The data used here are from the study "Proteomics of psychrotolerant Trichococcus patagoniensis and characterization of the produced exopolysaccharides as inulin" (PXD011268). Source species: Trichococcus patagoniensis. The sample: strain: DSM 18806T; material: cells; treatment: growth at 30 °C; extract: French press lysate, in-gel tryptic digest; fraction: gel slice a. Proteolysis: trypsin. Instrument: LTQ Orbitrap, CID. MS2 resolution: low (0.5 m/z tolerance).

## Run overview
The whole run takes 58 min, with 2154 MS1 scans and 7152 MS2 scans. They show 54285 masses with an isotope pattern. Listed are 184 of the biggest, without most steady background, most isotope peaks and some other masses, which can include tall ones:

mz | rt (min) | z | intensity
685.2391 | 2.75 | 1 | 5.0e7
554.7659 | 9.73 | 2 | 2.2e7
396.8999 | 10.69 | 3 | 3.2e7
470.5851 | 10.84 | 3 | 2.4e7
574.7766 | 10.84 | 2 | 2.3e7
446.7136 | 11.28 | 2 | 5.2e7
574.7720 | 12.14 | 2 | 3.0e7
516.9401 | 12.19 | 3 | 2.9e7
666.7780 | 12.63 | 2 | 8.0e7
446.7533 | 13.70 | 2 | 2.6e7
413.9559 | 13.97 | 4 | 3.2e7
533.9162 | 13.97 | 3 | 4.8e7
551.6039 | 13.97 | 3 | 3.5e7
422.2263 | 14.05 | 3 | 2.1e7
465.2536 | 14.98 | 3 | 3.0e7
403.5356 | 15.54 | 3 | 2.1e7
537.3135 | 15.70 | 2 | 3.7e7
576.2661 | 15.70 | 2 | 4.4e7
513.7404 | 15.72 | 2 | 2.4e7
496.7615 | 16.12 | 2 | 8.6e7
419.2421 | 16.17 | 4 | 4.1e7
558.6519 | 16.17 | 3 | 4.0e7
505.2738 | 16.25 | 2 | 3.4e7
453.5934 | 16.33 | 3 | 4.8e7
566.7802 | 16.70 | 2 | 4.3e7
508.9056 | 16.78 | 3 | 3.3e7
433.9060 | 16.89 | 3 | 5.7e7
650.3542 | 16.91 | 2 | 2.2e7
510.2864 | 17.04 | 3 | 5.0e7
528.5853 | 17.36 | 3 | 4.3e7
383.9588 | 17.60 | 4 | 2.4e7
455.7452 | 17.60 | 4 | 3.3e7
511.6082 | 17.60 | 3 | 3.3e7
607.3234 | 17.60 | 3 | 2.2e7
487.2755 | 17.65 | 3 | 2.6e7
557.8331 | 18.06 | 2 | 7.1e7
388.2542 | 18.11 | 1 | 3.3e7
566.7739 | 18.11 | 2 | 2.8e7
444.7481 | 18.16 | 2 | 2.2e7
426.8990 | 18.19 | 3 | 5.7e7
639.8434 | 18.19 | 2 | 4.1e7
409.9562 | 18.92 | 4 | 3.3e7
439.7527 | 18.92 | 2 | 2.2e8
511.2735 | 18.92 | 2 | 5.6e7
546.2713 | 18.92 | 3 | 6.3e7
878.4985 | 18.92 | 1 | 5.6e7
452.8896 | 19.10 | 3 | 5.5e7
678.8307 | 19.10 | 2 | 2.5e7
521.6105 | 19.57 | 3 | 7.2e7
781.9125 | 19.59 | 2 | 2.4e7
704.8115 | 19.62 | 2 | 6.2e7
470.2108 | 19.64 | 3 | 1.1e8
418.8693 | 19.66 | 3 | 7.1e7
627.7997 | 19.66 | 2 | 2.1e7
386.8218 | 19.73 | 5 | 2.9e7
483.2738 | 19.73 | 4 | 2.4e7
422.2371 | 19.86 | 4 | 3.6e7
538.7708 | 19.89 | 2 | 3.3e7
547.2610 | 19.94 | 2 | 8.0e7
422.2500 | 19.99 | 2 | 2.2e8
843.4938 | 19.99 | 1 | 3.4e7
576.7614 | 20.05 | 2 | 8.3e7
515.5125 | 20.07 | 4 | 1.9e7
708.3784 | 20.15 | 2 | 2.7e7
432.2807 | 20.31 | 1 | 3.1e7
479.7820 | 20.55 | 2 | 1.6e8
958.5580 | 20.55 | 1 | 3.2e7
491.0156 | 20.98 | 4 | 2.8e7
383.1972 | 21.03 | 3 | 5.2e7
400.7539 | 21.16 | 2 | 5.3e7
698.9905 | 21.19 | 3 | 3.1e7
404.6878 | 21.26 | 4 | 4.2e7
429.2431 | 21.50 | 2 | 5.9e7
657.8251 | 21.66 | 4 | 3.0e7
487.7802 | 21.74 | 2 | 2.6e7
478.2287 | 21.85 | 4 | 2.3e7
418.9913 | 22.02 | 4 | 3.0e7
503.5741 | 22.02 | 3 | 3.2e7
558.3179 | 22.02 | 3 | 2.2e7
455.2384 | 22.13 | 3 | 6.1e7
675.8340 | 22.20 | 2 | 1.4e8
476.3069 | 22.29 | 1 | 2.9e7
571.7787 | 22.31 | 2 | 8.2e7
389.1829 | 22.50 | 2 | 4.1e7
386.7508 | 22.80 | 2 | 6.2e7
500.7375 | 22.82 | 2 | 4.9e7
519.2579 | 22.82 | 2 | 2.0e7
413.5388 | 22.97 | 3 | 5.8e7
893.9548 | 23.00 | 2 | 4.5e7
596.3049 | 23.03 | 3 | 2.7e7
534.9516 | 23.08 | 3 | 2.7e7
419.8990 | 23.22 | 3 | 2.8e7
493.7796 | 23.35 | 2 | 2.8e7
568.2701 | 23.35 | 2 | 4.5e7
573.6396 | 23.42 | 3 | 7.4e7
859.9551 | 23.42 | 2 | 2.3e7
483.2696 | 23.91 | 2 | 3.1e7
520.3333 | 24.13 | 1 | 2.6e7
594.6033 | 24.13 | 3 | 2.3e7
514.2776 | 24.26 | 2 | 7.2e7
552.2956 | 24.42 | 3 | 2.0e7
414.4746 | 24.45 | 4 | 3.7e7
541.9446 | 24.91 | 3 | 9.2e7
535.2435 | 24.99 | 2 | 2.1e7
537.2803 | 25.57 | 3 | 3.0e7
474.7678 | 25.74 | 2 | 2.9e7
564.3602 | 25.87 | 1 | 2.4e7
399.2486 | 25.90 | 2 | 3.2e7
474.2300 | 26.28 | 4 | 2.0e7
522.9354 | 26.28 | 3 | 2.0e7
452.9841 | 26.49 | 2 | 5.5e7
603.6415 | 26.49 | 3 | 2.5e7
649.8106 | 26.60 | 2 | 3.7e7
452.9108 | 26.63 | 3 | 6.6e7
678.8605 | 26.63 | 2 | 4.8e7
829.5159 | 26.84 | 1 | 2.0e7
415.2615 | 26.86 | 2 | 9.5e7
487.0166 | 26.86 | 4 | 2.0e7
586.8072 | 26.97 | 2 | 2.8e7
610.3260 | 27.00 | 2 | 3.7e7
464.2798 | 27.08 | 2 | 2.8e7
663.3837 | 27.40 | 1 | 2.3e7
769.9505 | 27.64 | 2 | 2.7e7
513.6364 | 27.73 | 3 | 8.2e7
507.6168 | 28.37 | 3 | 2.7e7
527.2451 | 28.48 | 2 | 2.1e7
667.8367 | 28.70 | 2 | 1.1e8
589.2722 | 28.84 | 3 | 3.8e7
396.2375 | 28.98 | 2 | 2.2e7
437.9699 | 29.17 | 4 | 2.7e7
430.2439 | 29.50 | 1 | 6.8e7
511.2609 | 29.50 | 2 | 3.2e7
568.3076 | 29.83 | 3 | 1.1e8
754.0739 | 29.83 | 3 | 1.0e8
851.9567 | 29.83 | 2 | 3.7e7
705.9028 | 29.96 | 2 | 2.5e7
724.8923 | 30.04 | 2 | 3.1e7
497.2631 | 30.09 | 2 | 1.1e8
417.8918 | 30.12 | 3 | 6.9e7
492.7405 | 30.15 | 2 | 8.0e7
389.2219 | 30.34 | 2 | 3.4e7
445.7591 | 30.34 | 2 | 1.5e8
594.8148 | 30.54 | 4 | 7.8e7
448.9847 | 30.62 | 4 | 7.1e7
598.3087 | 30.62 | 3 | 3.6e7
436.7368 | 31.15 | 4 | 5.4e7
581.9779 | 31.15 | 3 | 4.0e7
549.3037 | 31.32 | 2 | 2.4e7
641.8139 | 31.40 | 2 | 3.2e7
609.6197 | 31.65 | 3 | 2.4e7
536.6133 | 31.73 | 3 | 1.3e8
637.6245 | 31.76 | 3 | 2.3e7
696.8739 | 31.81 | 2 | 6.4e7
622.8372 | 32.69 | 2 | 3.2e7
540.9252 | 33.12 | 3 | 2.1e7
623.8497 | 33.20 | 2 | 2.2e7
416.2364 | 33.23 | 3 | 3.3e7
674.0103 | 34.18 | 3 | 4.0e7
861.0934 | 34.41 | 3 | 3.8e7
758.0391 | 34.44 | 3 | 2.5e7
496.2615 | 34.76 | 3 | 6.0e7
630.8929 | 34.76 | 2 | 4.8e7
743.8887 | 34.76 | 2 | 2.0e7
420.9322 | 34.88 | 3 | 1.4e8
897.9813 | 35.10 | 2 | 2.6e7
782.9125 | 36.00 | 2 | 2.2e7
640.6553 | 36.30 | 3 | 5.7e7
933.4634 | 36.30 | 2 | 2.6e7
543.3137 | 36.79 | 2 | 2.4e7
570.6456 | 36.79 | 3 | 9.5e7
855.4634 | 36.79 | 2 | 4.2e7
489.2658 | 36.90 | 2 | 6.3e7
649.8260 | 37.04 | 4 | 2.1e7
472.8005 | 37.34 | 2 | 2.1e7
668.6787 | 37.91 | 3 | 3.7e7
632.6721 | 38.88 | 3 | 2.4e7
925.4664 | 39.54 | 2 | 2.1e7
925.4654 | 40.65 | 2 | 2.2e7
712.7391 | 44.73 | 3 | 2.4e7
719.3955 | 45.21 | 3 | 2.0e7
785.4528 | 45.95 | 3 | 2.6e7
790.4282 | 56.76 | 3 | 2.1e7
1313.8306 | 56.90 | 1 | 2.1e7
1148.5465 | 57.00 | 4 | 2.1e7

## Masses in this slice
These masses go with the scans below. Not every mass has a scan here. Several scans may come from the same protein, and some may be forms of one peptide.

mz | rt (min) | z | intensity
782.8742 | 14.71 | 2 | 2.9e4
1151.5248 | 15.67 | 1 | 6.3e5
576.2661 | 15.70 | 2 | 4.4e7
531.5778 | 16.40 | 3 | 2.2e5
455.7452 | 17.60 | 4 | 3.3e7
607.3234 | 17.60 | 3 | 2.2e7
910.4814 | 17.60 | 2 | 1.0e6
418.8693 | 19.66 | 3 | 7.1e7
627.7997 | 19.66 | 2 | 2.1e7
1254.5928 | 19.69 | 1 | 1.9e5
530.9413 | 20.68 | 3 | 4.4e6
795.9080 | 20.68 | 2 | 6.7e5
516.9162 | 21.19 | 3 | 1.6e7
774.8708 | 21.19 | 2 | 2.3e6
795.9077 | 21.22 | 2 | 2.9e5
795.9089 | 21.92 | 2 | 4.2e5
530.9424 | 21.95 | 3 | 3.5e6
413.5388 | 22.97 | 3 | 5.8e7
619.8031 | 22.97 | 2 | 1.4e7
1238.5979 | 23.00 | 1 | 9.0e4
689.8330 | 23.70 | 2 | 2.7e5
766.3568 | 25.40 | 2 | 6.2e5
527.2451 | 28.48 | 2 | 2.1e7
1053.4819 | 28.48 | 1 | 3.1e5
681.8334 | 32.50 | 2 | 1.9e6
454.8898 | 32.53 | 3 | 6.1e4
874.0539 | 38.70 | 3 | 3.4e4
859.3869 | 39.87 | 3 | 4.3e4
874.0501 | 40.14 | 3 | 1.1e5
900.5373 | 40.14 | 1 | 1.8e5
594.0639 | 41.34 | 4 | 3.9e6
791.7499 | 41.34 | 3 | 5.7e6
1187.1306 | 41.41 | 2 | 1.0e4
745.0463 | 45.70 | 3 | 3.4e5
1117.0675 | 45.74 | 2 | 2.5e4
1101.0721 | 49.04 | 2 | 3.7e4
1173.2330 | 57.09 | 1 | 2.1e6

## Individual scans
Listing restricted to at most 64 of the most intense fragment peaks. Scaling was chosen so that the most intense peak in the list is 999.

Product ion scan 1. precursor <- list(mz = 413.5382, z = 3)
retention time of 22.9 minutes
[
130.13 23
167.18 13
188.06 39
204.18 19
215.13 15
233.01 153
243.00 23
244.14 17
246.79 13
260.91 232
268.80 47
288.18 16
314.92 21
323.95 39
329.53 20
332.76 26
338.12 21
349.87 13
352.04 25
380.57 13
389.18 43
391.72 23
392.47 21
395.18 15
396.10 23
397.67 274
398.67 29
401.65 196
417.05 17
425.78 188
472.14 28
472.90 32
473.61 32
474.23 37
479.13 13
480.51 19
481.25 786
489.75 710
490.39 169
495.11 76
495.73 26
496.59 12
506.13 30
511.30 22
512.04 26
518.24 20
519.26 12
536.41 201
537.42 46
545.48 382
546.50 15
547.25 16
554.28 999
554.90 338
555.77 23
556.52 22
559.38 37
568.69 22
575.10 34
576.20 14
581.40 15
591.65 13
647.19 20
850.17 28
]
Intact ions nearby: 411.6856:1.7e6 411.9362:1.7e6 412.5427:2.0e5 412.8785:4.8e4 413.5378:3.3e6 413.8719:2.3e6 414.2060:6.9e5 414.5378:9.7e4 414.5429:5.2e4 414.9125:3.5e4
Peak identities:
- y5, 536.41
- y5++, 268.80
- y6++ +Q, 332.76
- y7++ +W, 425.78
- y8++ +Q, 489.75
- y9++ +E, 554.28
- b2 +ME, 260.91
- b3 +Q, 389.18
- b4 +W, 575.10
- y1-NH3, 130.13
- y9-H2O++, 545.48
- b2-H2O, 243.00
- a2, 233.01
- y5 isotope, 537.42
- b4 isotope, 576.20
Assignment: MEQWQGFKGK
Assignment confidence: confident, 99%
Protein: Formate acetyltransferase (C8U37_10827, A0A2T5IKY9)

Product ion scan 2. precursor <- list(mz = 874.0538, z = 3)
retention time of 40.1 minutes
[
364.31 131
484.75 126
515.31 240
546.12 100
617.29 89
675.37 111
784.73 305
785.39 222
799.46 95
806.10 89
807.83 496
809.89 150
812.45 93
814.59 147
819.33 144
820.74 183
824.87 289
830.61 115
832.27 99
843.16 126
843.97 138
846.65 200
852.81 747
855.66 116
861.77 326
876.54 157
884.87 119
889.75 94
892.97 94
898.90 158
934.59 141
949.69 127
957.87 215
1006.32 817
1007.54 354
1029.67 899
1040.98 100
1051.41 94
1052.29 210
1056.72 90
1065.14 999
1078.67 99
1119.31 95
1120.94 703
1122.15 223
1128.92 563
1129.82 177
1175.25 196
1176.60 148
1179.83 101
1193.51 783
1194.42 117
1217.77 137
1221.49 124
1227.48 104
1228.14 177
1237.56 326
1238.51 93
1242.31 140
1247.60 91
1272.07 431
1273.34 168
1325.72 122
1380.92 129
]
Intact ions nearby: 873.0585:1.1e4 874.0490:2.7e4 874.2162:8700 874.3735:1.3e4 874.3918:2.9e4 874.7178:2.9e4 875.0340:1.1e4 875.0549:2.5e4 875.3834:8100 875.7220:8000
Peak identities:
- y8, 1006.32
- y13++, 784.73
- y14++ +A, 820.74
- y15++ +E, 884.87
- y16++ +E, 949.69
- y17++ +C[Carbamidomethyl], 1029.67
- y18++ +A, 1065.14
- y19++ +Q, 1128.92
- y20++ +E, 1193.51
- b9, 1052.29
- b11 +GY, 1272.07
- b14++ +KVD, 807.83
Assignment: M[Oxidation]SEQAC[Carbamidomethyl]EEAGYKVDPEVS[Formyl]MIFR
Assignment confidence: doubtful, 35%
Protein: Formate acetyltransferase (C8U37_10827, A0A2T5IKY9), if the peptide is right

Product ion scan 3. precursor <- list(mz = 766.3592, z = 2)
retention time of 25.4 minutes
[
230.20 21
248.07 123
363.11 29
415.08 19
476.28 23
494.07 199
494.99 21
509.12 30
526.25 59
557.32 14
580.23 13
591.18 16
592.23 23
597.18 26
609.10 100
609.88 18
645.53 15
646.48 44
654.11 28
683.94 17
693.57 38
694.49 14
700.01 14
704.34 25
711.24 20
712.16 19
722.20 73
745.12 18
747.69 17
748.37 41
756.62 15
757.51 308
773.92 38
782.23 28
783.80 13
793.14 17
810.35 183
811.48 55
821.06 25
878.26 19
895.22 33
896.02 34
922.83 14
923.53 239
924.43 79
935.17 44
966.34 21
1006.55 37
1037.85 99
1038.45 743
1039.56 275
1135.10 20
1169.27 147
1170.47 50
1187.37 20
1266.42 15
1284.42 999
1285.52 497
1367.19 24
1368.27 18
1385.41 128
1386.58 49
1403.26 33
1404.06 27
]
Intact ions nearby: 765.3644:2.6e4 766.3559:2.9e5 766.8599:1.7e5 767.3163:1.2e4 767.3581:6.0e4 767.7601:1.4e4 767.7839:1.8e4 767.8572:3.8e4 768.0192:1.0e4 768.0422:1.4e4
Peak identities:
- y2 +TK, 248.07
- y3 +D, 363.11
- y4 +M, 494.07
- y5 +D, 609.10
- y6 +L, 722.20
- y9 +GGV, 935.17
- y10 +A, 1006.55
- y12++ +RE, 646.48
- b4, 526.25
- b5 +A, 597.18
- b6 +G, 654.11
- b8 +GV, 810.35
- b9 +L, 923.53
- b10 +D, 1038.45
- b11 +M, 1169.27
- b12 +D, 1284.42
- b13 +T, 1385.41
- y5-NH3, 592.23
- y6-H2O, 704.34
- b4-NH3, 509.12
- a8, 782.23
- prec-H2O++, 757.51
- y4 isotope, 494.99
- b8 isotope, 811.48
- b9 isotope, 924.43
- b10 isotope, 1039.56
- b11 isotope, 1170.47
- b12 isotope, 1285.52
- b13 isotope, 1386.58
Assignment: [Gln->pyro-Glu]-QEREAGGVLDMDTK
Assignment confidence: confident, 99%
Protein: Formate acetyltransferase (C8U37_10827, A0A2T5IKY9)

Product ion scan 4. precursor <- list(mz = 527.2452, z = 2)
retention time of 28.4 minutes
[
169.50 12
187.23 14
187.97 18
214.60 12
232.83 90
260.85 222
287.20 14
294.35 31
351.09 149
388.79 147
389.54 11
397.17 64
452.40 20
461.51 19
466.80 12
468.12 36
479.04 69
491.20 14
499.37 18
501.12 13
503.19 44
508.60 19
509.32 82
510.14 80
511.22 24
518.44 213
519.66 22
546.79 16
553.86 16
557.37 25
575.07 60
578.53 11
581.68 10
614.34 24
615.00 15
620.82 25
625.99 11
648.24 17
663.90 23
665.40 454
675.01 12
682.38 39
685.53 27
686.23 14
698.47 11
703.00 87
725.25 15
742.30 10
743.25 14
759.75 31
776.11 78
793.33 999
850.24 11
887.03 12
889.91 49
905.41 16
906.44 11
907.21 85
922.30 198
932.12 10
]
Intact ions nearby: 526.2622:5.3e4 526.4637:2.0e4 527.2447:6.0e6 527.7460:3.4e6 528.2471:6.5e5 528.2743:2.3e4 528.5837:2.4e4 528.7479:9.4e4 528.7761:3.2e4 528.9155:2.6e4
Against scan 1, this peptide measures about 185.12 Da lighter. Recurring here: that scan's b2, b3 and b4. Shifted by that mass, divided by the ion's charge: that scan's y5 to 351.09 (y3 here), y8++ to 397.17 (y6++ here).
Peak identities:
- y3 +GFK, 351.09
- y4 +Q, 479.04
- y5 +W, 665.40
- y6 +Q, 793.33
- y6++, 397.17
- y7 +E, 922.30
- b2 +ME, 260.85
- b3 +Q, 388.79
- b4 +W, 575.07
- b5 +Q, 703.00
- b7 +GF, 907.21
- y6-NH3, 776.11
- a2, 232.83
- prec-H2O++, 518.44
Assignment: MEQWQGFK
Assignment confidence: confident, 99%
Protein: Formate acetyltransferase (C8U37_10827, A0A2T5IKY9)

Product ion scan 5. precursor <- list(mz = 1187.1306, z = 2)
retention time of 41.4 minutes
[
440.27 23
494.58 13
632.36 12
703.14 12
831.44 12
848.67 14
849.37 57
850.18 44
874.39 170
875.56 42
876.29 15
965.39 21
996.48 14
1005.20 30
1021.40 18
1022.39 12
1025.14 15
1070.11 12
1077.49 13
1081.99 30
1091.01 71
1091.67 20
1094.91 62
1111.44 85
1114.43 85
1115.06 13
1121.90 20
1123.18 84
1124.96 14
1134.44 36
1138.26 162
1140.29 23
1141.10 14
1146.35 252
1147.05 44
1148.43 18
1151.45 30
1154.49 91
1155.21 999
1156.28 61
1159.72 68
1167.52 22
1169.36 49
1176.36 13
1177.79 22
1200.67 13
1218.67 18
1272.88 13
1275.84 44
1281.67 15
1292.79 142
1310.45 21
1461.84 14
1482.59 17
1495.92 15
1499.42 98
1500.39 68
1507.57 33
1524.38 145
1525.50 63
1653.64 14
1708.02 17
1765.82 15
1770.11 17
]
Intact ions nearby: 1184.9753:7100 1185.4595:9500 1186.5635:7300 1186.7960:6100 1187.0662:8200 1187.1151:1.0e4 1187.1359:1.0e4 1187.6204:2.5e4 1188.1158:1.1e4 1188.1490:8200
Peak identities:
- y7, 849.37
- y12, 1499.42
- b4, 440.27
- b8, 874.39
- b10 +FL, 1134.44
- b13 +M[Oxidation]QD, 1524.38
- b15 +KL, 1765.82
- b19++, 1114.43
- b13-NH3, 1507.57
- b8 isotope, 875.56
- y12 isotope, 1500.39
- b13 isotope, 1525.50
Assignment: RVALYGVDFLM[Oxidation]QDKLNEFAK
Assignment confidence: fairly confident, 90%
Protein: Formate acetyltransferase (C8U37_10827, A0A2T5IKY9)

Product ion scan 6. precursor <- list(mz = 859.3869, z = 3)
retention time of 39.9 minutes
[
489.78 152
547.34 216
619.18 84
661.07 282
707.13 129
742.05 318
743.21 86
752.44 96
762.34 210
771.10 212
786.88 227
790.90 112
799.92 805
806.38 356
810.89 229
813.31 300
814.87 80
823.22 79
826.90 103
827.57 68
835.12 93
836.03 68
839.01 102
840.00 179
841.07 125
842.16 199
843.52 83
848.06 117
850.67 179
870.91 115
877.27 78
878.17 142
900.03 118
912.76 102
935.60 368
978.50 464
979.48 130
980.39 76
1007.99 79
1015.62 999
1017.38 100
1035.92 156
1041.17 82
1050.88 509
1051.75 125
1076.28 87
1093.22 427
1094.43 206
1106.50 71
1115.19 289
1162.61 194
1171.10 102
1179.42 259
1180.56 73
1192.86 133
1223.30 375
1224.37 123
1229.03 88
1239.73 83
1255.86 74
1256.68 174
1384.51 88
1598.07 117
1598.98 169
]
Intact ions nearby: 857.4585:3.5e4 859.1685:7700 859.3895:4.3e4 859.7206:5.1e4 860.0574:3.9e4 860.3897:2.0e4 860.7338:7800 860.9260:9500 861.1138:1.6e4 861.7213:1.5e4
Peak identities:
- y6, 752.44
- y8 +PE, 978.50
- y11++ +KVD, 661.07
- y13++ +GY, 771.10
- y14++ +A, 806.38
- y15++ +E, 870.91
- y16++ +E, 935.60
- y17++ +C[Carbamidomethyl], 1015.62
- y18++ +A, 1050.88
- y19++ +Q, 1115.19
- y20++ +E, 1179.42
- y20+++, 786.88
- y21++ +S, 1223.30
- b6, 707.13
- b11, 1256.68
- b12 +K, 1384.51
- b14++ +VD, 799.92
- b14-H2O++, 790.90
- b13++ or y12++, 742.05
- b10 or y9, 1093.22
- b21-H2O++ or y10, 1192.86
- y8 isotope, 979.48
Assignment: MSEQAC[Carbamidomethyl]EEAGYKVDPEVSMIFR
Assignment confidence: confident, 99%
Protein: Formate acetyltransferase (C8U37_10827, A0A2T5IKY9)

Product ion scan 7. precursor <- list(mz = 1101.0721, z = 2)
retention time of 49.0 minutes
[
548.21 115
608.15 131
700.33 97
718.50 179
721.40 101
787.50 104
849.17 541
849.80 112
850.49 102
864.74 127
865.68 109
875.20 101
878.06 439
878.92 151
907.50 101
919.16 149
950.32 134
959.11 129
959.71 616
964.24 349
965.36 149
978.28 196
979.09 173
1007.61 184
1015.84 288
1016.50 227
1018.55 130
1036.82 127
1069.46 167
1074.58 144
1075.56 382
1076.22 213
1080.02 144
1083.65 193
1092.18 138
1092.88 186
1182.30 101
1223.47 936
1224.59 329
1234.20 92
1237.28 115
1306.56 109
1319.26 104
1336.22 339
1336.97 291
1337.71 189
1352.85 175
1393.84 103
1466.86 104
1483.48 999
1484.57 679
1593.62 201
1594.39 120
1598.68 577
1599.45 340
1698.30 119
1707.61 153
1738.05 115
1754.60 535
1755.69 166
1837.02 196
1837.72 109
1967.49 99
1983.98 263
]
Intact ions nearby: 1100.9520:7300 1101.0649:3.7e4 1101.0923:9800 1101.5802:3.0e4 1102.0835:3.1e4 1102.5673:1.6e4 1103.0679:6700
Peak identities:
- y5, 608.15
- y6 +L, 721.40
- y7 +K, 849.17
- y8 +D, 964.24
- y10 +MQ, 1223.47
- y11 +L, 1336.22
- y12 +F, 1483.48
- y13 +D, 1598.68
- y15 +GV, 1754.60
- y15++, 878.06
- y16++ +Y, 959.71
- y17++ +L, 1015.84
- b9, 978.28
- b11 +MQ, 1237.28
- b14 +DKL, 1593.62
- b15 +N, 1707.61
- b17 +EF, 1983.98
- b7-H2O, 700.33
- a9 or y16-H2O++, 950.32
- y8 isotope, 965.36
- y10 isotope, 1224.59
- y12 isotope, 1484.57
- y15 isotope, 1755.69
Assignment: VALYGVDFLMQDKLNEFAK
Assignment confidence: confident, 99%
Protein: Formate acetyltransferase (C8U37_10827, A0A2T5IKY9)

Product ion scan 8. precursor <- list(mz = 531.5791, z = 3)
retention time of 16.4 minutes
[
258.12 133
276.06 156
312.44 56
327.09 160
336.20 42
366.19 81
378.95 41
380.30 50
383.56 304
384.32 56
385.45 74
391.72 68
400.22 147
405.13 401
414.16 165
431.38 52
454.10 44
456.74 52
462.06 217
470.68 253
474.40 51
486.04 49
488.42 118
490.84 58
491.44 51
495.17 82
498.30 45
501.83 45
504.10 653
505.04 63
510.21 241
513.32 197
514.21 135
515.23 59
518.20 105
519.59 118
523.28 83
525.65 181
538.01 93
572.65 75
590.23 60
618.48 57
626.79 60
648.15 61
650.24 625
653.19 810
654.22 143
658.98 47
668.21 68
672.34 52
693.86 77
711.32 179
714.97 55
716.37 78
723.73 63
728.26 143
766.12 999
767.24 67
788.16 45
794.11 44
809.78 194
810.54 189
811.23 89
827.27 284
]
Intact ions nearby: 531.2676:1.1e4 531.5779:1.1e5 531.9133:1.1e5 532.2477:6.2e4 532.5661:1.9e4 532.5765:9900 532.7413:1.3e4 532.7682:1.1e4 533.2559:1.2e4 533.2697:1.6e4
Peak identities:
- y2 +T[Formyl]K, 276.06
- y4 +M[Oxidation]D, 538.01
- y5 +D, 653.19
- y6 +L, 766.12
- y6++, 383.56
- y11++, 590.23
- y12++ +R, 668.21
- b7, 728.26
- b8 +V, 827.27
- b9++ +L, 470.68
- b8-H2O++, 405.13
- b12-H2O++, 650.24
- b2 or y2-H2O, 258.12
- y5++ or b6-H2O++, 327.09
- b3 or b8++, 414.16
- y6 isotope, 767.24
Assignment: QEREAGGVLDM[Oxidation]DT[Formyl]K
Assignment confidence: fairly confident, 90%
Protein: Formate acetyltransferase (C8U37_10827, A0A2T5IKY9)

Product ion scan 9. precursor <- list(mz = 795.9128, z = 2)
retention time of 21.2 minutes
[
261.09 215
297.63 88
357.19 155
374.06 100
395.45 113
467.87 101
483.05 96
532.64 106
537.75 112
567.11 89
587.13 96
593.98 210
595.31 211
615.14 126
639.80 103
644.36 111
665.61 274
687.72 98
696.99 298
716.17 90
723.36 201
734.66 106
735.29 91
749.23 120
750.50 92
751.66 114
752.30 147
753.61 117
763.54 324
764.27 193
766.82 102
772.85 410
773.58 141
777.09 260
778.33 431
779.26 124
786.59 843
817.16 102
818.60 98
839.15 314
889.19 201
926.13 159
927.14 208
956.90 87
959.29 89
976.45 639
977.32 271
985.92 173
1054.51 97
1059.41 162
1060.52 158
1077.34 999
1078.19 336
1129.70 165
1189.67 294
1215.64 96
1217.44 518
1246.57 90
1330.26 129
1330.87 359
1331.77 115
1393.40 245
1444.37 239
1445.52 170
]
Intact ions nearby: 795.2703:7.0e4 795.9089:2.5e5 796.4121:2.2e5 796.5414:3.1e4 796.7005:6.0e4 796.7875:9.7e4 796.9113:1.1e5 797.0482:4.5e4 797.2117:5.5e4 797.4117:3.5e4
Peak identities:
- y2 +NK, 261.09
- y3 +L, 374.06
- y5 +GY, 593.98
- y7 +SA, 752.30
- y8 +H, 889.19
- y9 +S, 976.45
- y10 +T, 1077.34
- y13++ +S[Formyl]SI, 696.99
- b6, 615.14
- b8 +SH, 839.15
- b9 +S, 926.13
- b11 +AG, 1054.51
- b12 +Y, 1217.44
- b14 +LN, 1444.37
- y7-NH3, 735.29
- y9-NH3, 959.29
- y10-H2O, 1059.41
- prec-H2O++, 786.59
- y9 isotope, 977.32
- y10 isotope, 1078.19
- b14 isotope, 1445.52
Assignment: VVS[Formyl]SITSHSAGYLNK
Assignment confidence: tentative, 60%
Alternatives: VVSS[Formyl]ITSHSAGYLNK, doubtful, 25%
Protein: Formate acetyltransferase (C8U37_10827, A0A2T5IKY9)

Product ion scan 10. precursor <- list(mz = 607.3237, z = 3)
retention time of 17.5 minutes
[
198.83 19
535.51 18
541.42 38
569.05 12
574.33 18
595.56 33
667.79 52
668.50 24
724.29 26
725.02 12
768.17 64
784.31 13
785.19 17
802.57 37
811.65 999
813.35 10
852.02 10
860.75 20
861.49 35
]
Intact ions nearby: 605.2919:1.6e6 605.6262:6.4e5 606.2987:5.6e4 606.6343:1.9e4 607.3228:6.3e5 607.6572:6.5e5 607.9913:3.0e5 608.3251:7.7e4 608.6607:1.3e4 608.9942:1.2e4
Peak identities:
- y12++, 667.79
- y13++ +I, 724.29
- y14++ +S, 768.17
- y15++ +S, 811.65
- y15+++, 541.42
- y16++ +V, 860.75
- b12++, 595.56
- y15-H2O++, 802.57
Assignment: VVSSITSHSAGYLNKEK
Assignment confidence: fairly confident, 90%
Protein: Formate acetyltransferase (C8U37_10827, A0A2T5IKY9)

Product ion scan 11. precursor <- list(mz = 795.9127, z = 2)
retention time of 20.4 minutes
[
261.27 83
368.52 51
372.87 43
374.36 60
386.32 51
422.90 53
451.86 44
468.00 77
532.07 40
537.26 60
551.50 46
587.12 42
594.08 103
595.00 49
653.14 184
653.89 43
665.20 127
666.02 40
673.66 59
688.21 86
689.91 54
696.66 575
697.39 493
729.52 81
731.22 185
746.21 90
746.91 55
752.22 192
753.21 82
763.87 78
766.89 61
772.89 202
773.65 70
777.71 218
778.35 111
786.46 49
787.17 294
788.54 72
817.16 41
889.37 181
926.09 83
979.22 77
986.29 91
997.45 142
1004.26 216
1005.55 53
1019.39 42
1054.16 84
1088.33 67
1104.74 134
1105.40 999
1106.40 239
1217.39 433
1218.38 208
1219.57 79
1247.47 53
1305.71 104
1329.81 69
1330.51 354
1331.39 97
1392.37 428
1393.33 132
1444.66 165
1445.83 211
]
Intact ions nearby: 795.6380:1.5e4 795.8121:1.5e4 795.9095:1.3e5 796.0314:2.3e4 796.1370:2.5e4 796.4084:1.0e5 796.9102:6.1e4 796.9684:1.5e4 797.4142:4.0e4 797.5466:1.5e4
Relative to scan 10, this peptide measures about 229.14 Da lighter. Shifted by that mass, divided by the ion's charge: that scan's y14++ to 653.14 (y12++ here), y15++ to 696.66 (y13++ here), y16++ to 746.21 (y14++ here).
Peak identities:
- y2 +NK, 261.27
- y4 +YL, 537.26
- y5 +G, 594.08
- y6 +A, 665.20
- y7 +S, 752.22
- y8 +H, 889.37
- y9 +S[Formyl], 1004.26
- y10 +T, 1105.40
- y12 +SI, 1305.71
- y12++, 653.14
- y13 +S, 1392.37
- y13++, 696.66
- y14++ +V, 746.21
- b4, 372.87
- b6 +IT, 587.12
- b9 +S[Formyl]HS, 926.09
- b10 +A, 997.45
- b11 +G, 1054.16
- b12 +Y, 1217.39
- b13 +L, 1330.51
- b14 +N, 1444.66
- y9-H2O, 986.29
- y10-NH3, 1088.33
- b5-H2O, 468.00
- b10-H2O, 979.22
- y5 isotope, 595.00
- y6 isotope, 666.02
- y7 isotope, 753.21
- y10 isotope, 1106.40
- b13 isotope, 1331.39
- y13 isotope, 1393.33
Assignment: VVSSITS[Formyl]HSAGYLNK
Assignment confidence: fairly confident, 90%
Protein: Formate acetyltransferase (C8U37_10827, A0A2T5IKY9)

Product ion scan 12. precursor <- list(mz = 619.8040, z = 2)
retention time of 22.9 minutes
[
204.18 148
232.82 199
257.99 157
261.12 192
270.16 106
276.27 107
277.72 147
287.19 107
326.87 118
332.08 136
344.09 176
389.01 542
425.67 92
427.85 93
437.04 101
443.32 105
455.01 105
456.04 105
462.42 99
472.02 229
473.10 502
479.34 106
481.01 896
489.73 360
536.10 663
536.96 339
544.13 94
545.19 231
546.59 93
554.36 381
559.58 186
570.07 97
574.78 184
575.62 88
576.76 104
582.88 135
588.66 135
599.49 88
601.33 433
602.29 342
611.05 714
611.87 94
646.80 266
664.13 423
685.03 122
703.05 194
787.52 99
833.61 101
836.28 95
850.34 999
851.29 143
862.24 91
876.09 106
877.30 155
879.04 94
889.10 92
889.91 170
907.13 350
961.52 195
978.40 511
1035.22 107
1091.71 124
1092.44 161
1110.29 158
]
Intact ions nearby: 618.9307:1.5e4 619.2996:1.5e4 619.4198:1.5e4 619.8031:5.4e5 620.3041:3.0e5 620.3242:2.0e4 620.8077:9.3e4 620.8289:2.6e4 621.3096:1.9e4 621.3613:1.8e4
Same neutral mass as scan 1, at another charge and at about the same time. The peaks in common include that scan's b2, b3, y5, y7++, y8++ and y9++.
Peak identities:
- y2 +GK, 204.18
- y3 +K, 332.08
- y4 +F, 479.34
- y5 +G, 536.10
- y6 +Q, 664.13
- y7 +W, 850.34
- y7++, 425.67
- y8 +Q, 978.40
- y8++, 489.73
- y9++ +E, 554.36
- b2 +ME, 261.12
- b3 +Q, 389.01
- b5 +WQ, 703.05
- b7 +GF, 907.13
- b8 +K, 1035.22
- b9 +G, 1092.44
- b5-H2O, 685.03
- b7-H2O, 889.10
- a2, 232.82
- y7 isotope, 851.29
Assignment: MEQWQGFKGK
Assignment confidence: confident, 99%
Protein: Formate acetyltransferase (C8U37_10827, A0A2T5IKY9)

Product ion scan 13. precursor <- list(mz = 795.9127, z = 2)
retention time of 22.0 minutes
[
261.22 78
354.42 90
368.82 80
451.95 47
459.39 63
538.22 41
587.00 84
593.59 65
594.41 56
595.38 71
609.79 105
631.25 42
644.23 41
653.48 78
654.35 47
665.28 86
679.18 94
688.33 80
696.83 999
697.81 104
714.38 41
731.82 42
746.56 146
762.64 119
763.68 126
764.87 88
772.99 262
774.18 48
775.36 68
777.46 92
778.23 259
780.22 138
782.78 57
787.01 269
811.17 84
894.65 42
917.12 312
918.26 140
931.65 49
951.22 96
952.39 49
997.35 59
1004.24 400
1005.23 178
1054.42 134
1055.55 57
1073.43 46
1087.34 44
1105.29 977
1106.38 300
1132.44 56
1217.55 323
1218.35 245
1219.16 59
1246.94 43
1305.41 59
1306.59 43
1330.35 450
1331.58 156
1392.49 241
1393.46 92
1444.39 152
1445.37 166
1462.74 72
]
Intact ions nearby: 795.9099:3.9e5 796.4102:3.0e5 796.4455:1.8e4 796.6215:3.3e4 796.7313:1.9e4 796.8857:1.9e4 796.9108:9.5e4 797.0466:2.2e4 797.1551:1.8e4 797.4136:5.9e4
Same precursor as scan 11, but 2 min later. A modification may sit on another residue here, which would move the fragments between the two sites. Shared peaks include that scan's b14, y6, y9, y10, y12, y13, y13++ and y14++.
Peak identities:
- y6, 665.28
- y7 +S[Formyl], 780.22
- y8 +H, 917.12
- y9 +S, 1004.24
- y10 +T, 1105.29
- y11++ +I, 609.79
- y12 +S, 1305.41
- y13 +S, 1392.49
- y13++, 696.83
- y14++ +V, 746.56
- b6, 587.00
- b8 +SH, 811.17
- b10 +S[Formyl]A, 997.35
- b11 +G, 1054.42
- b12 +Y, 1217.55
- b13 +L, 1330.35
- b14 +N, 1444.39
- y10-H2O, 1087.34
- y12-H2O++, 644.23
- prec-H2O++, 787.01
- y8 isotope, 918.26
- y9 isotope, 1005.23
- b11 isotope, 1055.55
- y10 isotope, 1106.38
- y12 isotope, 1306.59
- y13 isotope, 1393.46
- b14 isotope, 1445.37
Assignment: VVSSITSHS[Formyl]AGYLNK
Assignment confidence: fairly confident, 90%
Protein: Formate acetyltransferase (C8U37_10827, A0A2T5IKY9)

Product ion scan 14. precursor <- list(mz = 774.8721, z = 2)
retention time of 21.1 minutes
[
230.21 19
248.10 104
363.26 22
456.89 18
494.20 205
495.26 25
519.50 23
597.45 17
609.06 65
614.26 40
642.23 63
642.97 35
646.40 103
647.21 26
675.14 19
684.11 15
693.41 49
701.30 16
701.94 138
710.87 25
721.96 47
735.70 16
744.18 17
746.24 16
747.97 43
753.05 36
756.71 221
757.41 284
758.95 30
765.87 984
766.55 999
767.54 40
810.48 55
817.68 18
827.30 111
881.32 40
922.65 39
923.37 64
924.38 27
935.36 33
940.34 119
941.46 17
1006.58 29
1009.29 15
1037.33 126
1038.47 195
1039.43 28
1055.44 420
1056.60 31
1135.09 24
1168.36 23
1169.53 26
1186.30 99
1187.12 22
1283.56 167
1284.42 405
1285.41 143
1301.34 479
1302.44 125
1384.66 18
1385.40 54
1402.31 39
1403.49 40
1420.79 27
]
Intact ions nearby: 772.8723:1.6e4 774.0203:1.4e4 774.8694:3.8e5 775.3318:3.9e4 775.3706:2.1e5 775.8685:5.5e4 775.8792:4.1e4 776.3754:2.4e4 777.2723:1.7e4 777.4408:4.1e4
Relative to scan 3, the neutral mass is about 17.03 Da heavier. Recurring here: that scan's y2, y3, y4, y5, y9 and y12++. Shifted by that mass: that scan's b5 to 614.26, b8 to 827.30, b9 to 940.34, b10 to 1055.44, b11 to 1186.30.
Peak identities:
- y2 +TK, 248.10
- y3 +D, 363.26
- y4 +M, 494.20
- y5 +D, 609.06
- y9, 935.36
- y12++ +REA, 646.40
- y13++ +E, 710.87
- b5, 614.26
- b8 +GGV, 827.30
- b9 +L, 940.34
- b10 +D, 1055.44
- b11 +M, 1186.30
- b12 +D, 1301.34
- y13-NH3, 1403.49
- b9-NH3, 923.37
- b10-H2O, 1037.33
- b10-NH3, 1038.47
- b11-H2O, 1168.36
- b11-NH3, 1169.53
- b12-H2O, 1283.56
- b12-NH3, 1284.42
- b13-NH3, 1385.40
- b13++ or y13-H2O++, 701.94
- prec-H2O++, 765.87
- y4 isotope, 495.26
- b9-NH3 isotope, 924.38
- b9 isotope, 941.46
- b10-NH3 isotope, 1039.43
- b10 isotope, 1056.60
- b11 isotope, 1187.12
- b12-NH3 isotope, 1285.41
- b12 isotope, 1302.44
Assignment: QEREAGGVLDMDTK
Assignment confidence: confident, 99%
Protein: Formate acetyltransferase (C8U37_10827, A0A2T5IKY9)

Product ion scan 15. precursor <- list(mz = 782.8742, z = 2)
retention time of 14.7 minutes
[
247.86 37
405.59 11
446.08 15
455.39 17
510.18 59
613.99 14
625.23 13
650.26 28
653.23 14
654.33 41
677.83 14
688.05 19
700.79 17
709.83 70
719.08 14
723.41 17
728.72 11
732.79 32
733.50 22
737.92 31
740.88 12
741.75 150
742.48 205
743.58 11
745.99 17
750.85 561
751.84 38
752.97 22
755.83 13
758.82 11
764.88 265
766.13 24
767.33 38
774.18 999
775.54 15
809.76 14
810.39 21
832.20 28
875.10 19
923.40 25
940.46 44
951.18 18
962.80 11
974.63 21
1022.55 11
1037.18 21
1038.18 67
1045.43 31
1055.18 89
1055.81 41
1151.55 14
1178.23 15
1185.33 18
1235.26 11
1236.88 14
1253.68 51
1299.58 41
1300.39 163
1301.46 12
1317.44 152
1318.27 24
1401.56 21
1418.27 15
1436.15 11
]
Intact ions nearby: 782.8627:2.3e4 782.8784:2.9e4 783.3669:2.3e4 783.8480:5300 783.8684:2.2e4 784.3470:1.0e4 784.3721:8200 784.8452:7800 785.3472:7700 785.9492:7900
Relative to scan 14, this peptide measures about 16.00 Da heavier. Recurring here: scan 14's b9, b10 and y2. Shifted by that mass: scan 14's b12 to 1317.44, y4 to 510.18.
Peak identities:
- y2 +TK, 247.86
- y4 +M[Oxidation]D, 510.18
- b9, 940.46
- b10 +D, 1055.18
- b12 +M[Oxidation]D, 1317.44
- b8-NH3, 810.39
- b9-NH3, 923.40
- b10-NH3, 1038.18
- b12-H2O, 1299.58
- b12-NH3, 1300.39
- b13-NH3, 1401.56
- prec-H2O++, 774.18
- b12-NH3 isotope, 1301.46
- b12 isotope, 1318.27
Assignment: QEREAGGVLDM[Oxidation]DTK
Assignment confidence: confident, 99%
Protein: Formate acetyltransferase (C8U37_10827, A0A2T5IKY9)

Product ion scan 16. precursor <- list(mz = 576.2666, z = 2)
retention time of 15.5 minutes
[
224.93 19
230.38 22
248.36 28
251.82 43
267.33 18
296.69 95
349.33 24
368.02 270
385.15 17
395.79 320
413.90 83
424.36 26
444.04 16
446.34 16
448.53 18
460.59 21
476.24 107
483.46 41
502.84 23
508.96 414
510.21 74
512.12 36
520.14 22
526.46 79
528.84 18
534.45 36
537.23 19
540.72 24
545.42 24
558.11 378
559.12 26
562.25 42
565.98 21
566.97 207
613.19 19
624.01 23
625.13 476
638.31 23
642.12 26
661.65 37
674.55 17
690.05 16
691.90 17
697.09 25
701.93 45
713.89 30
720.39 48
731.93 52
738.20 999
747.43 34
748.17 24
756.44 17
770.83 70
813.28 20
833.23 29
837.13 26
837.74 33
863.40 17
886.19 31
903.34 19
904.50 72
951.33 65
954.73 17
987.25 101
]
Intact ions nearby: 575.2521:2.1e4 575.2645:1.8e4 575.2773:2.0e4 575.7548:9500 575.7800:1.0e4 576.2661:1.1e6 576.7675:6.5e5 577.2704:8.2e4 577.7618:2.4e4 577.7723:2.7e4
Peak identities:
- y4, 510.21
- y5 +D, 625.13
- y6 +L, 738.20
- y9 +GGV, 951.33
- y9++, 476.24
- b5, 413.90
- b7 +LD, 642.12
- b9-H2O, 886.19
- b10-H2O, 987.25
- prec-H2O++, 566.97
Assignment: EAGGVLDM[Oxidation]DTK
Assignment confidence: confident, 99%
Protein: Formate acetyltransferase (C8U37_10827, A0A2T5IKY9)

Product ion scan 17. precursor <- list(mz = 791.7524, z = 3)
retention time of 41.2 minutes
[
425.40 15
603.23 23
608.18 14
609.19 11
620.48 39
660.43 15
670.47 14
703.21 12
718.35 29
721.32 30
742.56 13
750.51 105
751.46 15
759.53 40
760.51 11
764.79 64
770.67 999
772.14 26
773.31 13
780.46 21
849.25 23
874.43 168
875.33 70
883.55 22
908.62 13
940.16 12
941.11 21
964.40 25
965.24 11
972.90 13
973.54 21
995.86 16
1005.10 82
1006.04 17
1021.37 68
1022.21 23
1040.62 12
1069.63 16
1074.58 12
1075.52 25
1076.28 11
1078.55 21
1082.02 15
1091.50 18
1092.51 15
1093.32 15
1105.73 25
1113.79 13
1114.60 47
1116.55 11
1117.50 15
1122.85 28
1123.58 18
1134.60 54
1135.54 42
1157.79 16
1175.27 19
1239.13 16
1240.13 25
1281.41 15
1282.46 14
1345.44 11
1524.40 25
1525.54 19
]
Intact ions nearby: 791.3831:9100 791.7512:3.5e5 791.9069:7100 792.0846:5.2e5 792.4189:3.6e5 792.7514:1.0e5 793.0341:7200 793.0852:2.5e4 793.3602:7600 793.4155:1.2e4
Same neutral mass as scan 5, at another charge and at about the same time. Shared peaks include scan 5's b8, b10 and y7.
Peak identities:
- y6, 721.32
- y7 +K, 849.25
- y8 +D, 964.40
- y10++ +M[Oxidation]Q, 620.48
- y12++ +FL, 750.51
- b5, 603.23
- b7 +GV, 759.53
- b8 +D, 874.43
- b9 +F, 1021.37
- b10 +L, 1134.60
- b15++, 883.55
- b17++ +NE, 1005.10
- b18++ +F, 1078.55
- y9-NH3, 1075.52
- b7 isotope, 760.51
- b8 isotope, 875.33
- y8 isotope, 965.24
- b9 isotope, 1022.21
- b10 isotope, 1135.54
Assignment: RVALYGVDFLM[Oxidation]QDKLNEFAK
Assignment confidence: confident, 99%
Protein: Formate acetyltransferase (C8U37_10827, A0A2T5IKY9)

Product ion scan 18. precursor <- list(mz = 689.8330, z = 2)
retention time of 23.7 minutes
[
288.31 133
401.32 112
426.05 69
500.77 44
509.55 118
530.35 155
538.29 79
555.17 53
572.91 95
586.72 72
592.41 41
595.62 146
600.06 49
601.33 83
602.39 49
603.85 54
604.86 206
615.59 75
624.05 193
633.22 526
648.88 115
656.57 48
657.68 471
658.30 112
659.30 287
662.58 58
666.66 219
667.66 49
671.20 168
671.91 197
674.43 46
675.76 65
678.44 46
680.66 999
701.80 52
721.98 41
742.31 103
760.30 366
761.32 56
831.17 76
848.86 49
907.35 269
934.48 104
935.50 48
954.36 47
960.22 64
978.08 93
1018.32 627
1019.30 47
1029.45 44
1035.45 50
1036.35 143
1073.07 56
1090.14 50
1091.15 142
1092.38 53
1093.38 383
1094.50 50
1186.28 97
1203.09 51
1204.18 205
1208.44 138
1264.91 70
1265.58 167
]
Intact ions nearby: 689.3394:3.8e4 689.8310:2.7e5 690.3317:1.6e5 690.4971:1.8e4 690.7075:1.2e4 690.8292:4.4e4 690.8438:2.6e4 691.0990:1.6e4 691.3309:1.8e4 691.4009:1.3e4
Peak identities:
- y2 +IR, 288.31
- y3 +I, 401.32
- y4 +E, 530.35
- y5 +E, 659.30
- y6 +T, 760.30
- y7 +M[Oxidation], 907.35
- y8 +T[Formyl], 1036.35
- y9 +G, 1093.38
- y10 +D, 1208.44
- y10++, 604.86
- y11 +G, 1265.58
- y11++, 633.22
- b9, 978.08
- b10 +I, 1091.15
- y6-H2O, 742.31
- b8-H2O, 831.17
- b9-H2O, 960.22
- prec-H2O++, 680.66
- y6 isotope, 761.32
- y9 isotope, 1094.50
Assignment: IGDGT[Formyl]M[Oxidation]TEEIIR
Assignment confidence: fairly confident, 90%
Protein: Formate acetyltransferase (C8U37_10827, A0A2T5IKY9)

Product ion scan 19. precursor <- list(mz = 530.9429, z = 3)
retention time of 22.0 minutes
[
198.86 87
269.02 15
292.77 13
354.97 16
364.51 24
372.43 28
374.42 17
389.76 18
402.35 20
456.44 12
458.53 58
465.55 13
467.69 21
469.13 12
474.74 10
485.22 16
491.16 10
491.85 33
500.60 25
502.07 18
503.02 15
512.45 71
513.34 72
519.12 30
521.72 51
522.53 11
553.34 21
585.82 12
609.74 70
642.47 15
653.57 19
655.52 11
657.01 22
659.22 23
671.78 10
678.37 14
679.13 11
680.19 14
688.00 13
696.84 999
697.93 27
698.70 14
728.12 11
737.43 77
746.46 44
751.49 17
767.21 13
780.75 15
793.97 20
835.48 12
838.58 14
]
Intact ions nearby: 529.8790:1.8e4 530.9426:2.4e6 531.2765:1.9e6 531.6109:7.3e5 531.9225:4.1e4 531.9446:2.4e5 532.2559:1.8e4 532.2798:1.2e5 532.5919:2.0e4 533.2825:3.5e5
Peak identities:
- y10++, 553.34
- y13++ +SSI, 696.84
- y14++ +V, 746.46
- b2 +VV, 198.86
- y14-H2O++, 737.43
- b13-H2O++, 657.01
Assignment: VVSSITSHS[Formyl]AGYLNK
Assignment confidence: tentative, 45%
Alternatives: VVSSITS[Formyl]HSAGYLNK, doubtful, 20%; VVSSIT[Formyl]SHSAGYLNK, doubtful, 5%
Protein: Formate acetyltransferase (C8U37_10827, A0A2T5IKY9), if the peptide is right

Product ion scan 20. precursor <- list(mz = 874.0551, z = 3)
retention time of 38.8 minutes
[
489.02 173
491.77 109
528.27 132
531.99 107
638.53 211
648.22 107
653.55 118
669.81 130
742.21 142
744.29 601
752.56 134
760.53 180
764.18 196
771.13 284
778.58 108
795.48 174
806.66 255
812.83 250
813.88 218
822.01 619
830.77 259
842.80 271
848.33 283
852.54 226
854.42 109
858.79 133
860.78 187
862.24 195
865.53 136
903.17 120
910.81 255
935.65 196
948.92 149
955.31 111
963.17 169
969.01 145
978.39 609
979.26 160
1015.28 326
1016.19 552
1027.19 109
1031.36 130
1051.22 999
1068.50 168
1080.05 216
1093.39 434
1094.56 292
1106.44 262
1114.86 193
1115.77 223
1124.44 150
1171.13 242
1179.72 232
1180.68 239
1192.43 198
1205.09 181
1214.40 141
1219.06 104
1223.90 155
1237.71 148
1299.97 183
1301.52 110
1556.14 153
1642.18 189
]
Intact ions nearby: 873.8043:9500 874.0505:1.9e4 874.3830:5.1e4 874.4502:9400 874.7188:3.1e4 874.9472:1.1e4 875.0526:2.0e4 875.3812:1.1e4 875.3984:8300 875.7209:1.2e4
Against scan 6, the neutral mass is about 44.00 Da heavier. Recurring here: scan 6's y8, y13++, y14++, y16++, y17++, y18++, y19++ and y20++. Shifted by that mass, divided by the ion's charge: that scan's b14++ to 822.01.
Peak identities:
- y8, 978.39
- y9 +D, 1093.39
- y10 +V, 1192.43
- y12++ +YK, 742.21
- y13++ +G, 771.13
- y14++ +A, 806.66
- y16++ +EE, 935.65
- y17++ +C[Carbamidomethyl], 1015.28
- y18++ +A, 1051.22
- y19++ +Q, 1114.86
- y20++ +E, 1179.72
- b9, 1080.05
- b13++, 764.18
- b14++ +D, 822.01
- b21++, 1223.90
- b14-H2O++, 812.83
- b21-H2O++, 1214.40
- y8 isotope, 979.26
- y9 isotope, 1094.56
Assignment: M[Oxidation]S[Formyl]EQAC[Carbamidomethyl]EEAGYKVDPEVSMIFR
Assignment confidence: fairly confident, 90%
Protein: Formate acetyltransferase (C8U37_10827, A0A2T5IKY9)

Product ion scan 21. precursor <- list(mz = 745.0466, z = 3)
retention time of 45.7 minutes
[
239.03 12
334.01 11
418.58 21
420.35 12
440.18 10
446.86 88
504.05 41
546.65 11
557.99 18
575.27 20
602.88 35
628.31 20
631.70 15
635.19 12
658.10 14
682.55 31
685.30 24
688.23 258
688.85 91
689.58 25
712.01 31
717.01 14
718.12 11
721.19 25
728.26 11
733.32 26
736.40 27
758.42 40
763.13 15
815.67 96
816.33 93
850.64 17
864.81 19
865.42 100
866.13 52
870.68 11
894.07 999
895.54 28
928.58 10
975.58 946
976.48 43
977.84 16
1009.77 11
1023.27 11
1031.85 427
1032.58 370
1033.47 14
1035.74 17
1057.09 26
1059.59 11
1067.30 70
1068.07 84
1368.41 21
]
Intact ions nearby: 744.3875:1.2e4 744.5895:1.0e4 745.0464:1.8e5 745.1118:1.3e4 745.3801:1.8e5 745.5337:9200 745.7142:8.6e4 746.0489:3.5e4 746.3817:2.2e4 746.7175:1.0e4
Relative to scan 7, this peptide measures about 31.99 Da heavier. Recurring here: scan 7's y6. Moved by the same mass, divided by the ion's charge: that scan's y11 to 1368.41, y15++ to 894.07, y16++ to 975.58, y17++ to 1031.85.
Peak identities:
- y6, 721.19
- y10++, 628.31
- y11 +L, 1368.41
- y11++, 685.30
- y12++ +F, 758.42
- y13++ +D, 815.67
- y15++ +GV, 894.07
- y16++ +Y, 975.58
- y17++ +L, 1031.85
- y17+++, 688.23
- y18++ +A, 1067.30
- y18+++, 712.01
- b4, 446.86
- b5 +G, 504.05
- y14++ or b8, 865.42
Assignment: VALYGVDFLM[Dioxidation]QDKLNEFAK
Assignment confidence: fairly confident, 90%
Protein: Formate acetyltransferase (C8U37_10827, A0A2T5IKY9)

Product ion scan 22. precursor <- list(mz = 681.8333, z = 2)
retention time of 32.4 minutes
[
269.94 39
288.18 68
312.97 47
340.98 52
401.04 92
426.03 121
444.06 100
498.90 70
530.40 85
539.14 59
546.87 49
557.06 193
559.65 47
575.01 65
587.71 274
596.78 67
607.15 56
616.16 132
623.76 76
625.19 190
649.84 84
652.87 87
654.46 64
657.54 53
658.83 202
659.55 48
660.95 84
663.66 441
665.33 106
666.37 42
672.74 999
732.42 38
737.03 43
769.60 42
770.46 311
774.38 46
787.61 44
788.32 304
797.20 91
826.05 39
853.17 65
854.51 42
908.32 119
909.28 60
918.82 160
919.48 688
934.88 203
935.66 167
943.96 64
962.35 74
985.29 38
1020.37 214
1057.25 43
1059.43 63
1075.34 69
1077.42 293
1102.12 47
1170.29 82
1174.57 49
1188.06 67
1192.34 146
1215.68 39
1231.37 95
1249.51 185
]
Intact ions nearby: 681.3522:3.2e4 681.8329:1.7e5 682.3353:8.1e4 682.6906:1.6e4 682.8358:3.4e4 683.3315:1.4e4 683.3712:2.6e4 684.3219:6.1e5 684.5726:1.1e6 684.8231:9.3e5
Compared with scan 18, the neutral mass is about 16.00 Da lighter. The peaks in common include that scan's y2 and y3. Shifted by that mass: scan 18's b9 to 962.35, b10 to 1075.34, y8 to 1020.37, y9 to 1077.42, y10 to 1192.34.
Peak identities:
- y2 +IR, 288.18
- y3 +I, 401.04
- y6 +T[Formyl]EE, 788.32
- y7 +M, 919.48
- y8 +T, 1020.37
- y9 +G, 1077.42
- y9++, 539.14
- y10 +D, 1192.34
- y10++, 596.78
- y11 +G, 1249.51
- y11++, 625.19
- b5, 444.06
- b6 +M, 575.01
- b9 +T[Formyl]EE, 962.35
- b10 +I, 1075.34
- y9-H2O, 1059.43
- y10-H2O, 1174.57
- y10-H2O++, 587.71
- y11-H2O, 1231.37
- y11-H2O++, 616.16
- b5-H2O, 426.03
- b6-H2O, 557.06
- b10-H2O, 1057.25
- y9-H2O++ or y4, 530.40
- prec-H2O++, 672.74
Assignment: IGDGTMT[Formyl]EEIIR
Assignment confidence: fairly confident, 90%
Protein: Formate acetyltransferase (C8U37_10827, A0A2T5IKY9)

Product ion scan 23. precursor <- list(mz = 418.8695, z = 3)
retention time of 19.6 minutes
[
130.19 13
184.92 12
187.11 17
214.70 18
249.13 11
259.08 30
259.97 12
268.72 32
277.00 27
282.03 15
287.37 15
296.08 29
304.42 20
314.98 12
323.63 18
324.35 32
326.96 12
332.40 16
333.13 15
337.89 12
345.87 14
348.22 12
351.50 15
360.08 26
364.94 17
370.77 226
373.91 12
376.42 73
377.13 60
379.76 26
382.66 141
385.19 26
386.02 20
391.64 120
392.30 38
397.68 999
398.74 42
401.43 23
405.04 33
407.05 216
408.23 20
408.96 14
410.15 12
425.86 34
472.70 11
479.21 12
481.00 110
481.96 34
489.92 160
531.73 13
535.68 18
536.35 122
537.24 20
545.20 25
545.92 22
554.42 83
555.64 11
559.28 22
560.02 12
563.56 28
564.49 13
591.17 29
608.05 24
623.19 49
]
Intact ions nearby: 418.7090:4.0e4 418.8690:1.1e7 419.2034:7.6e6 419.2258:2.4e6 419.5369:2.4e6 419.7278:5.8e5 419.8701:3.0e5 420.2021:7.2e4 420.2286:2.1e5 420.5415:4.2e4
Compared with scan 12, this peptide measures about 15.99 Da heavier. Recurring here: that scan's y5, y7++, y8++ and y9++. Moved by the same mass: that scan's b2 to 277.00, b3 to 405.04.
Peak identities:
- y5, 536.35
- y5++, 268.72
- y7++ +WQ, 425.86
- y8++ +Q, 489.92
- y9++ +E, 554.42
- b2 +M[Oxidation]E, 277.00
- b3 +Q, 405.04
- b4 +W, 591.17
- b2-H2O, 259.08
- a3, 377.13
- y5 isotope, 537.24
Assignment: M[Oxidation]EQWQGFKGK
Assignment confidence: confident, 99%
Protein: Formate acetyltransferase (C8U37_10827, A0A2T5IKY9)

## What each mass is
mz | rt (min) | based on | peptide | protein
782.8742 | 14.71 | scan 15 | QEREAGGVLDM[Oxidation]DTK | Formate acetyltransferase (A0A2T5IKY9)
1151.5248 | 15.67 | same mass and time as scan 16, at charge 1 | EAGGVLDM[Oxidation]DTK | Formate acetyltransferase (A0A2T5IKY9)
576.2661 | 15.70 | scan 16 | EAGGVLDM[Oxidation]DTK | Formate acetyltransferase (A0A2T5IKY9)
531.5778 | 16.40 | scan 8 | QEREAGGVLDM[Oxidation]DT[Formyl]K | Formate acetyltransferase (A0A2T5IKY9)
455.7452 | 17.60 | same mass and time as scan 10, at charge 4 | VVSSITSHSAGYLNKEK | Formate acetyltransferase (A0A2T5IKY9)
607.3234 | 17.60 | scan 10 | VVSSITSHSAGYLNKEK | Formate acetyltransferase (A0A2T5IKY9)
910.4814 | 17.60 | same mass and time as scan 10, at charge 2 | VVSSITSHSAGYLNKEK | Formate acetyltransferase (A0A2T5IKY9)
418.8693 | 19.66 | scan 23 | M[Oxidation]EQWQGFKGK | Formate acetyltransferase (A0A2T5IKY9)
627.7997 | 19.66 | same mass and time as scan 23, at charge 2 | M[Oxidation]EQWQGFKGK | Formate acetyltransferase (A0A2T5IKY9)
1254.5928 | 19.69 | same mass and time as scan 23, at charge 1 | M[Oxidation]EQWQGFKGK | Formate acetyltransferase (A0A2T5IKY9)
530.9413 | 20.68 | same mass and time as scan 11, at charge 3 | VVSSITS[Formyl]HSAGYLNK | Formate acetyltransferase (A0A2T5IKY9)
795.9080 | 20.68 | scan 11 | VVSSITS[Formyl]HSAGYLNK | Formate acetyltransferase (A0A2T5IKY9)
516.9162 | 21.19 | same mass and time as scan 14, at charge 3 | QEREAGGVLDMDTK | Formate acetyltransferase (A0A2T5IKY9)
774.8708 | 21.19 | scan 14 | QEREAGGVLDMDTK | Formate acetyltransferase (A0A2T5IKY9)
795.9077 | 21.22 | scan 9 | VVS[Formyl]SITSHSAGYLNK (site uncertain) | Formate acetyltransferase (A0A2T5IKY9)
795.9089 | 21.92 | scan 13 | VVSSITSHS[Formyl]AGYLNK | Formate acetyltransferase (A0A2T5IKY9)
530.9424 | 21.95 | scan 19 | VVSSITSHS[Formyl]AGYLNK (only a guess) | Formate acetyltransferase (A0A2T5IKY9), if the peptide is right
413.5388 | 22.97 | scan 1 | MEQWQGFKGK | Formate acetyltransferase (A0A2T5IKY9)
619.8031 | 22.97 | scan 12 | MEQWQGFKGK | Formate acetyltransferase (A0A2T5IKY9)
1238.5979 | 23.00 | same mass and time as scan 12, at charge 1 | MEQWQGFKGK | Formate acetyltransferase (A0A2T5IKY9)
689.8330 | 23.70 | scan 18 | IGDGT[Formyl]M[Oxidation]TEEIIR | Formate acetyltransferase (A0A2T5IKY9)
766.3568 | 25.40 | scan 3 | [Gln->pyro-Glu]-QEREAGGVLDMDTK | Formate acetyltransferase (A0A2T5IKY9)
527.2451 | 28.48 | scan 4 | MEQWQGFK | Formate acetyltransferase (A0A2T5IKY9)
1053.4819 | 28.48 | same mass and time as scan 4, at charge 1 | MEQWQGFK | Formate acetyltransferase (A0A2T5IKY9)
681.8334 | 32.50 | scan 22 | IGDGTMT[Formyl]EEIIR | Formate acetyltransferase (A0A2T5IKY9)
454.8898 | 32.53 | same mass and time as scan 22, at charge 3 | IGDGTMT[Formyl]EEIIR | Formate acetyltransferase (A0A2T5IKY9)
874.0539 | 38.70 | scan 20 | M[Oxidation]S[Formyl]EQAC[Carbamidomethyl]EEAGYKVDPEVSMIFR | Formate acetyltransferase (A0A2T5IKY9)
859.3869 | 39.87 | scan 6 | MSEQAC[Carbamidomethyl]EEAGYKVDPEVSMIFR | Formate acetyltransferase (A0A2T5IKY9)
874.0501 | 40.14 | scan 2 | M[Oxidation]SEQAC[Carbamidomethyl]EEAGYKVDPEVS[Formyl]MIFR (only a guess) | Formate acetyltransferase (A0A2T5IKY9), if the peptide is right
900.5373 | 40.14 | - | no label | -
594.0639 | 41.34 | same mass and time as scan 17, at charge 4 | RVALYGVDFLM[Oxidation]QDKLNEFAK | Formate acetyltransferase (A0A2T5IKY9)
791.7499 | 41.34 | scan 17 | RVALYGVDFLM[Oxidation]QDKLNEFAK | Formate acetyltransferase (A0A2T5IKY9)
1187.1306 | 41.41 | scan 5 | RVALYGVDFLM[Oxidation]QDKLNEFAK | Formate acetyltransferase (A0A2T5IKY9)
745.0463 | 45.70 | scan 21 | VALYGVDFLM[Dioxidation]QDKLNEFAK | Formate acetyltransferase (A0A2T5IKY9)
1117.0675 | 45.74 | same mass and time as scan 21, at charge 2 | VALYGVDFLM[Dioxidation]QDKLNEFAK | Formate acetyltransferase (A0A2T5IKY9)
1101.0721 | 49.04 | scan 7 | VALYGVDFLMQDKLNEFAK | Formate acetyltransferase (A0A2T5IKY9)
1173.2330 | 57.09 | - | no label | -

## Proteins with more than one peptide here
- Scans 1, 3, 4, 5, 6, 7, 8, 9, 10, 11, 12, 13, 14, 15, 16, 17, 18, 20, 21, 22 and 23: 10 peptides of Formate acetyltransferase (C8U37_10827, A0A2T5IKY9). These scans cover residues 1-10, 56-86, 110-131 and 176-207 of its 742 residues. Scans 2 and 19 may belong here too.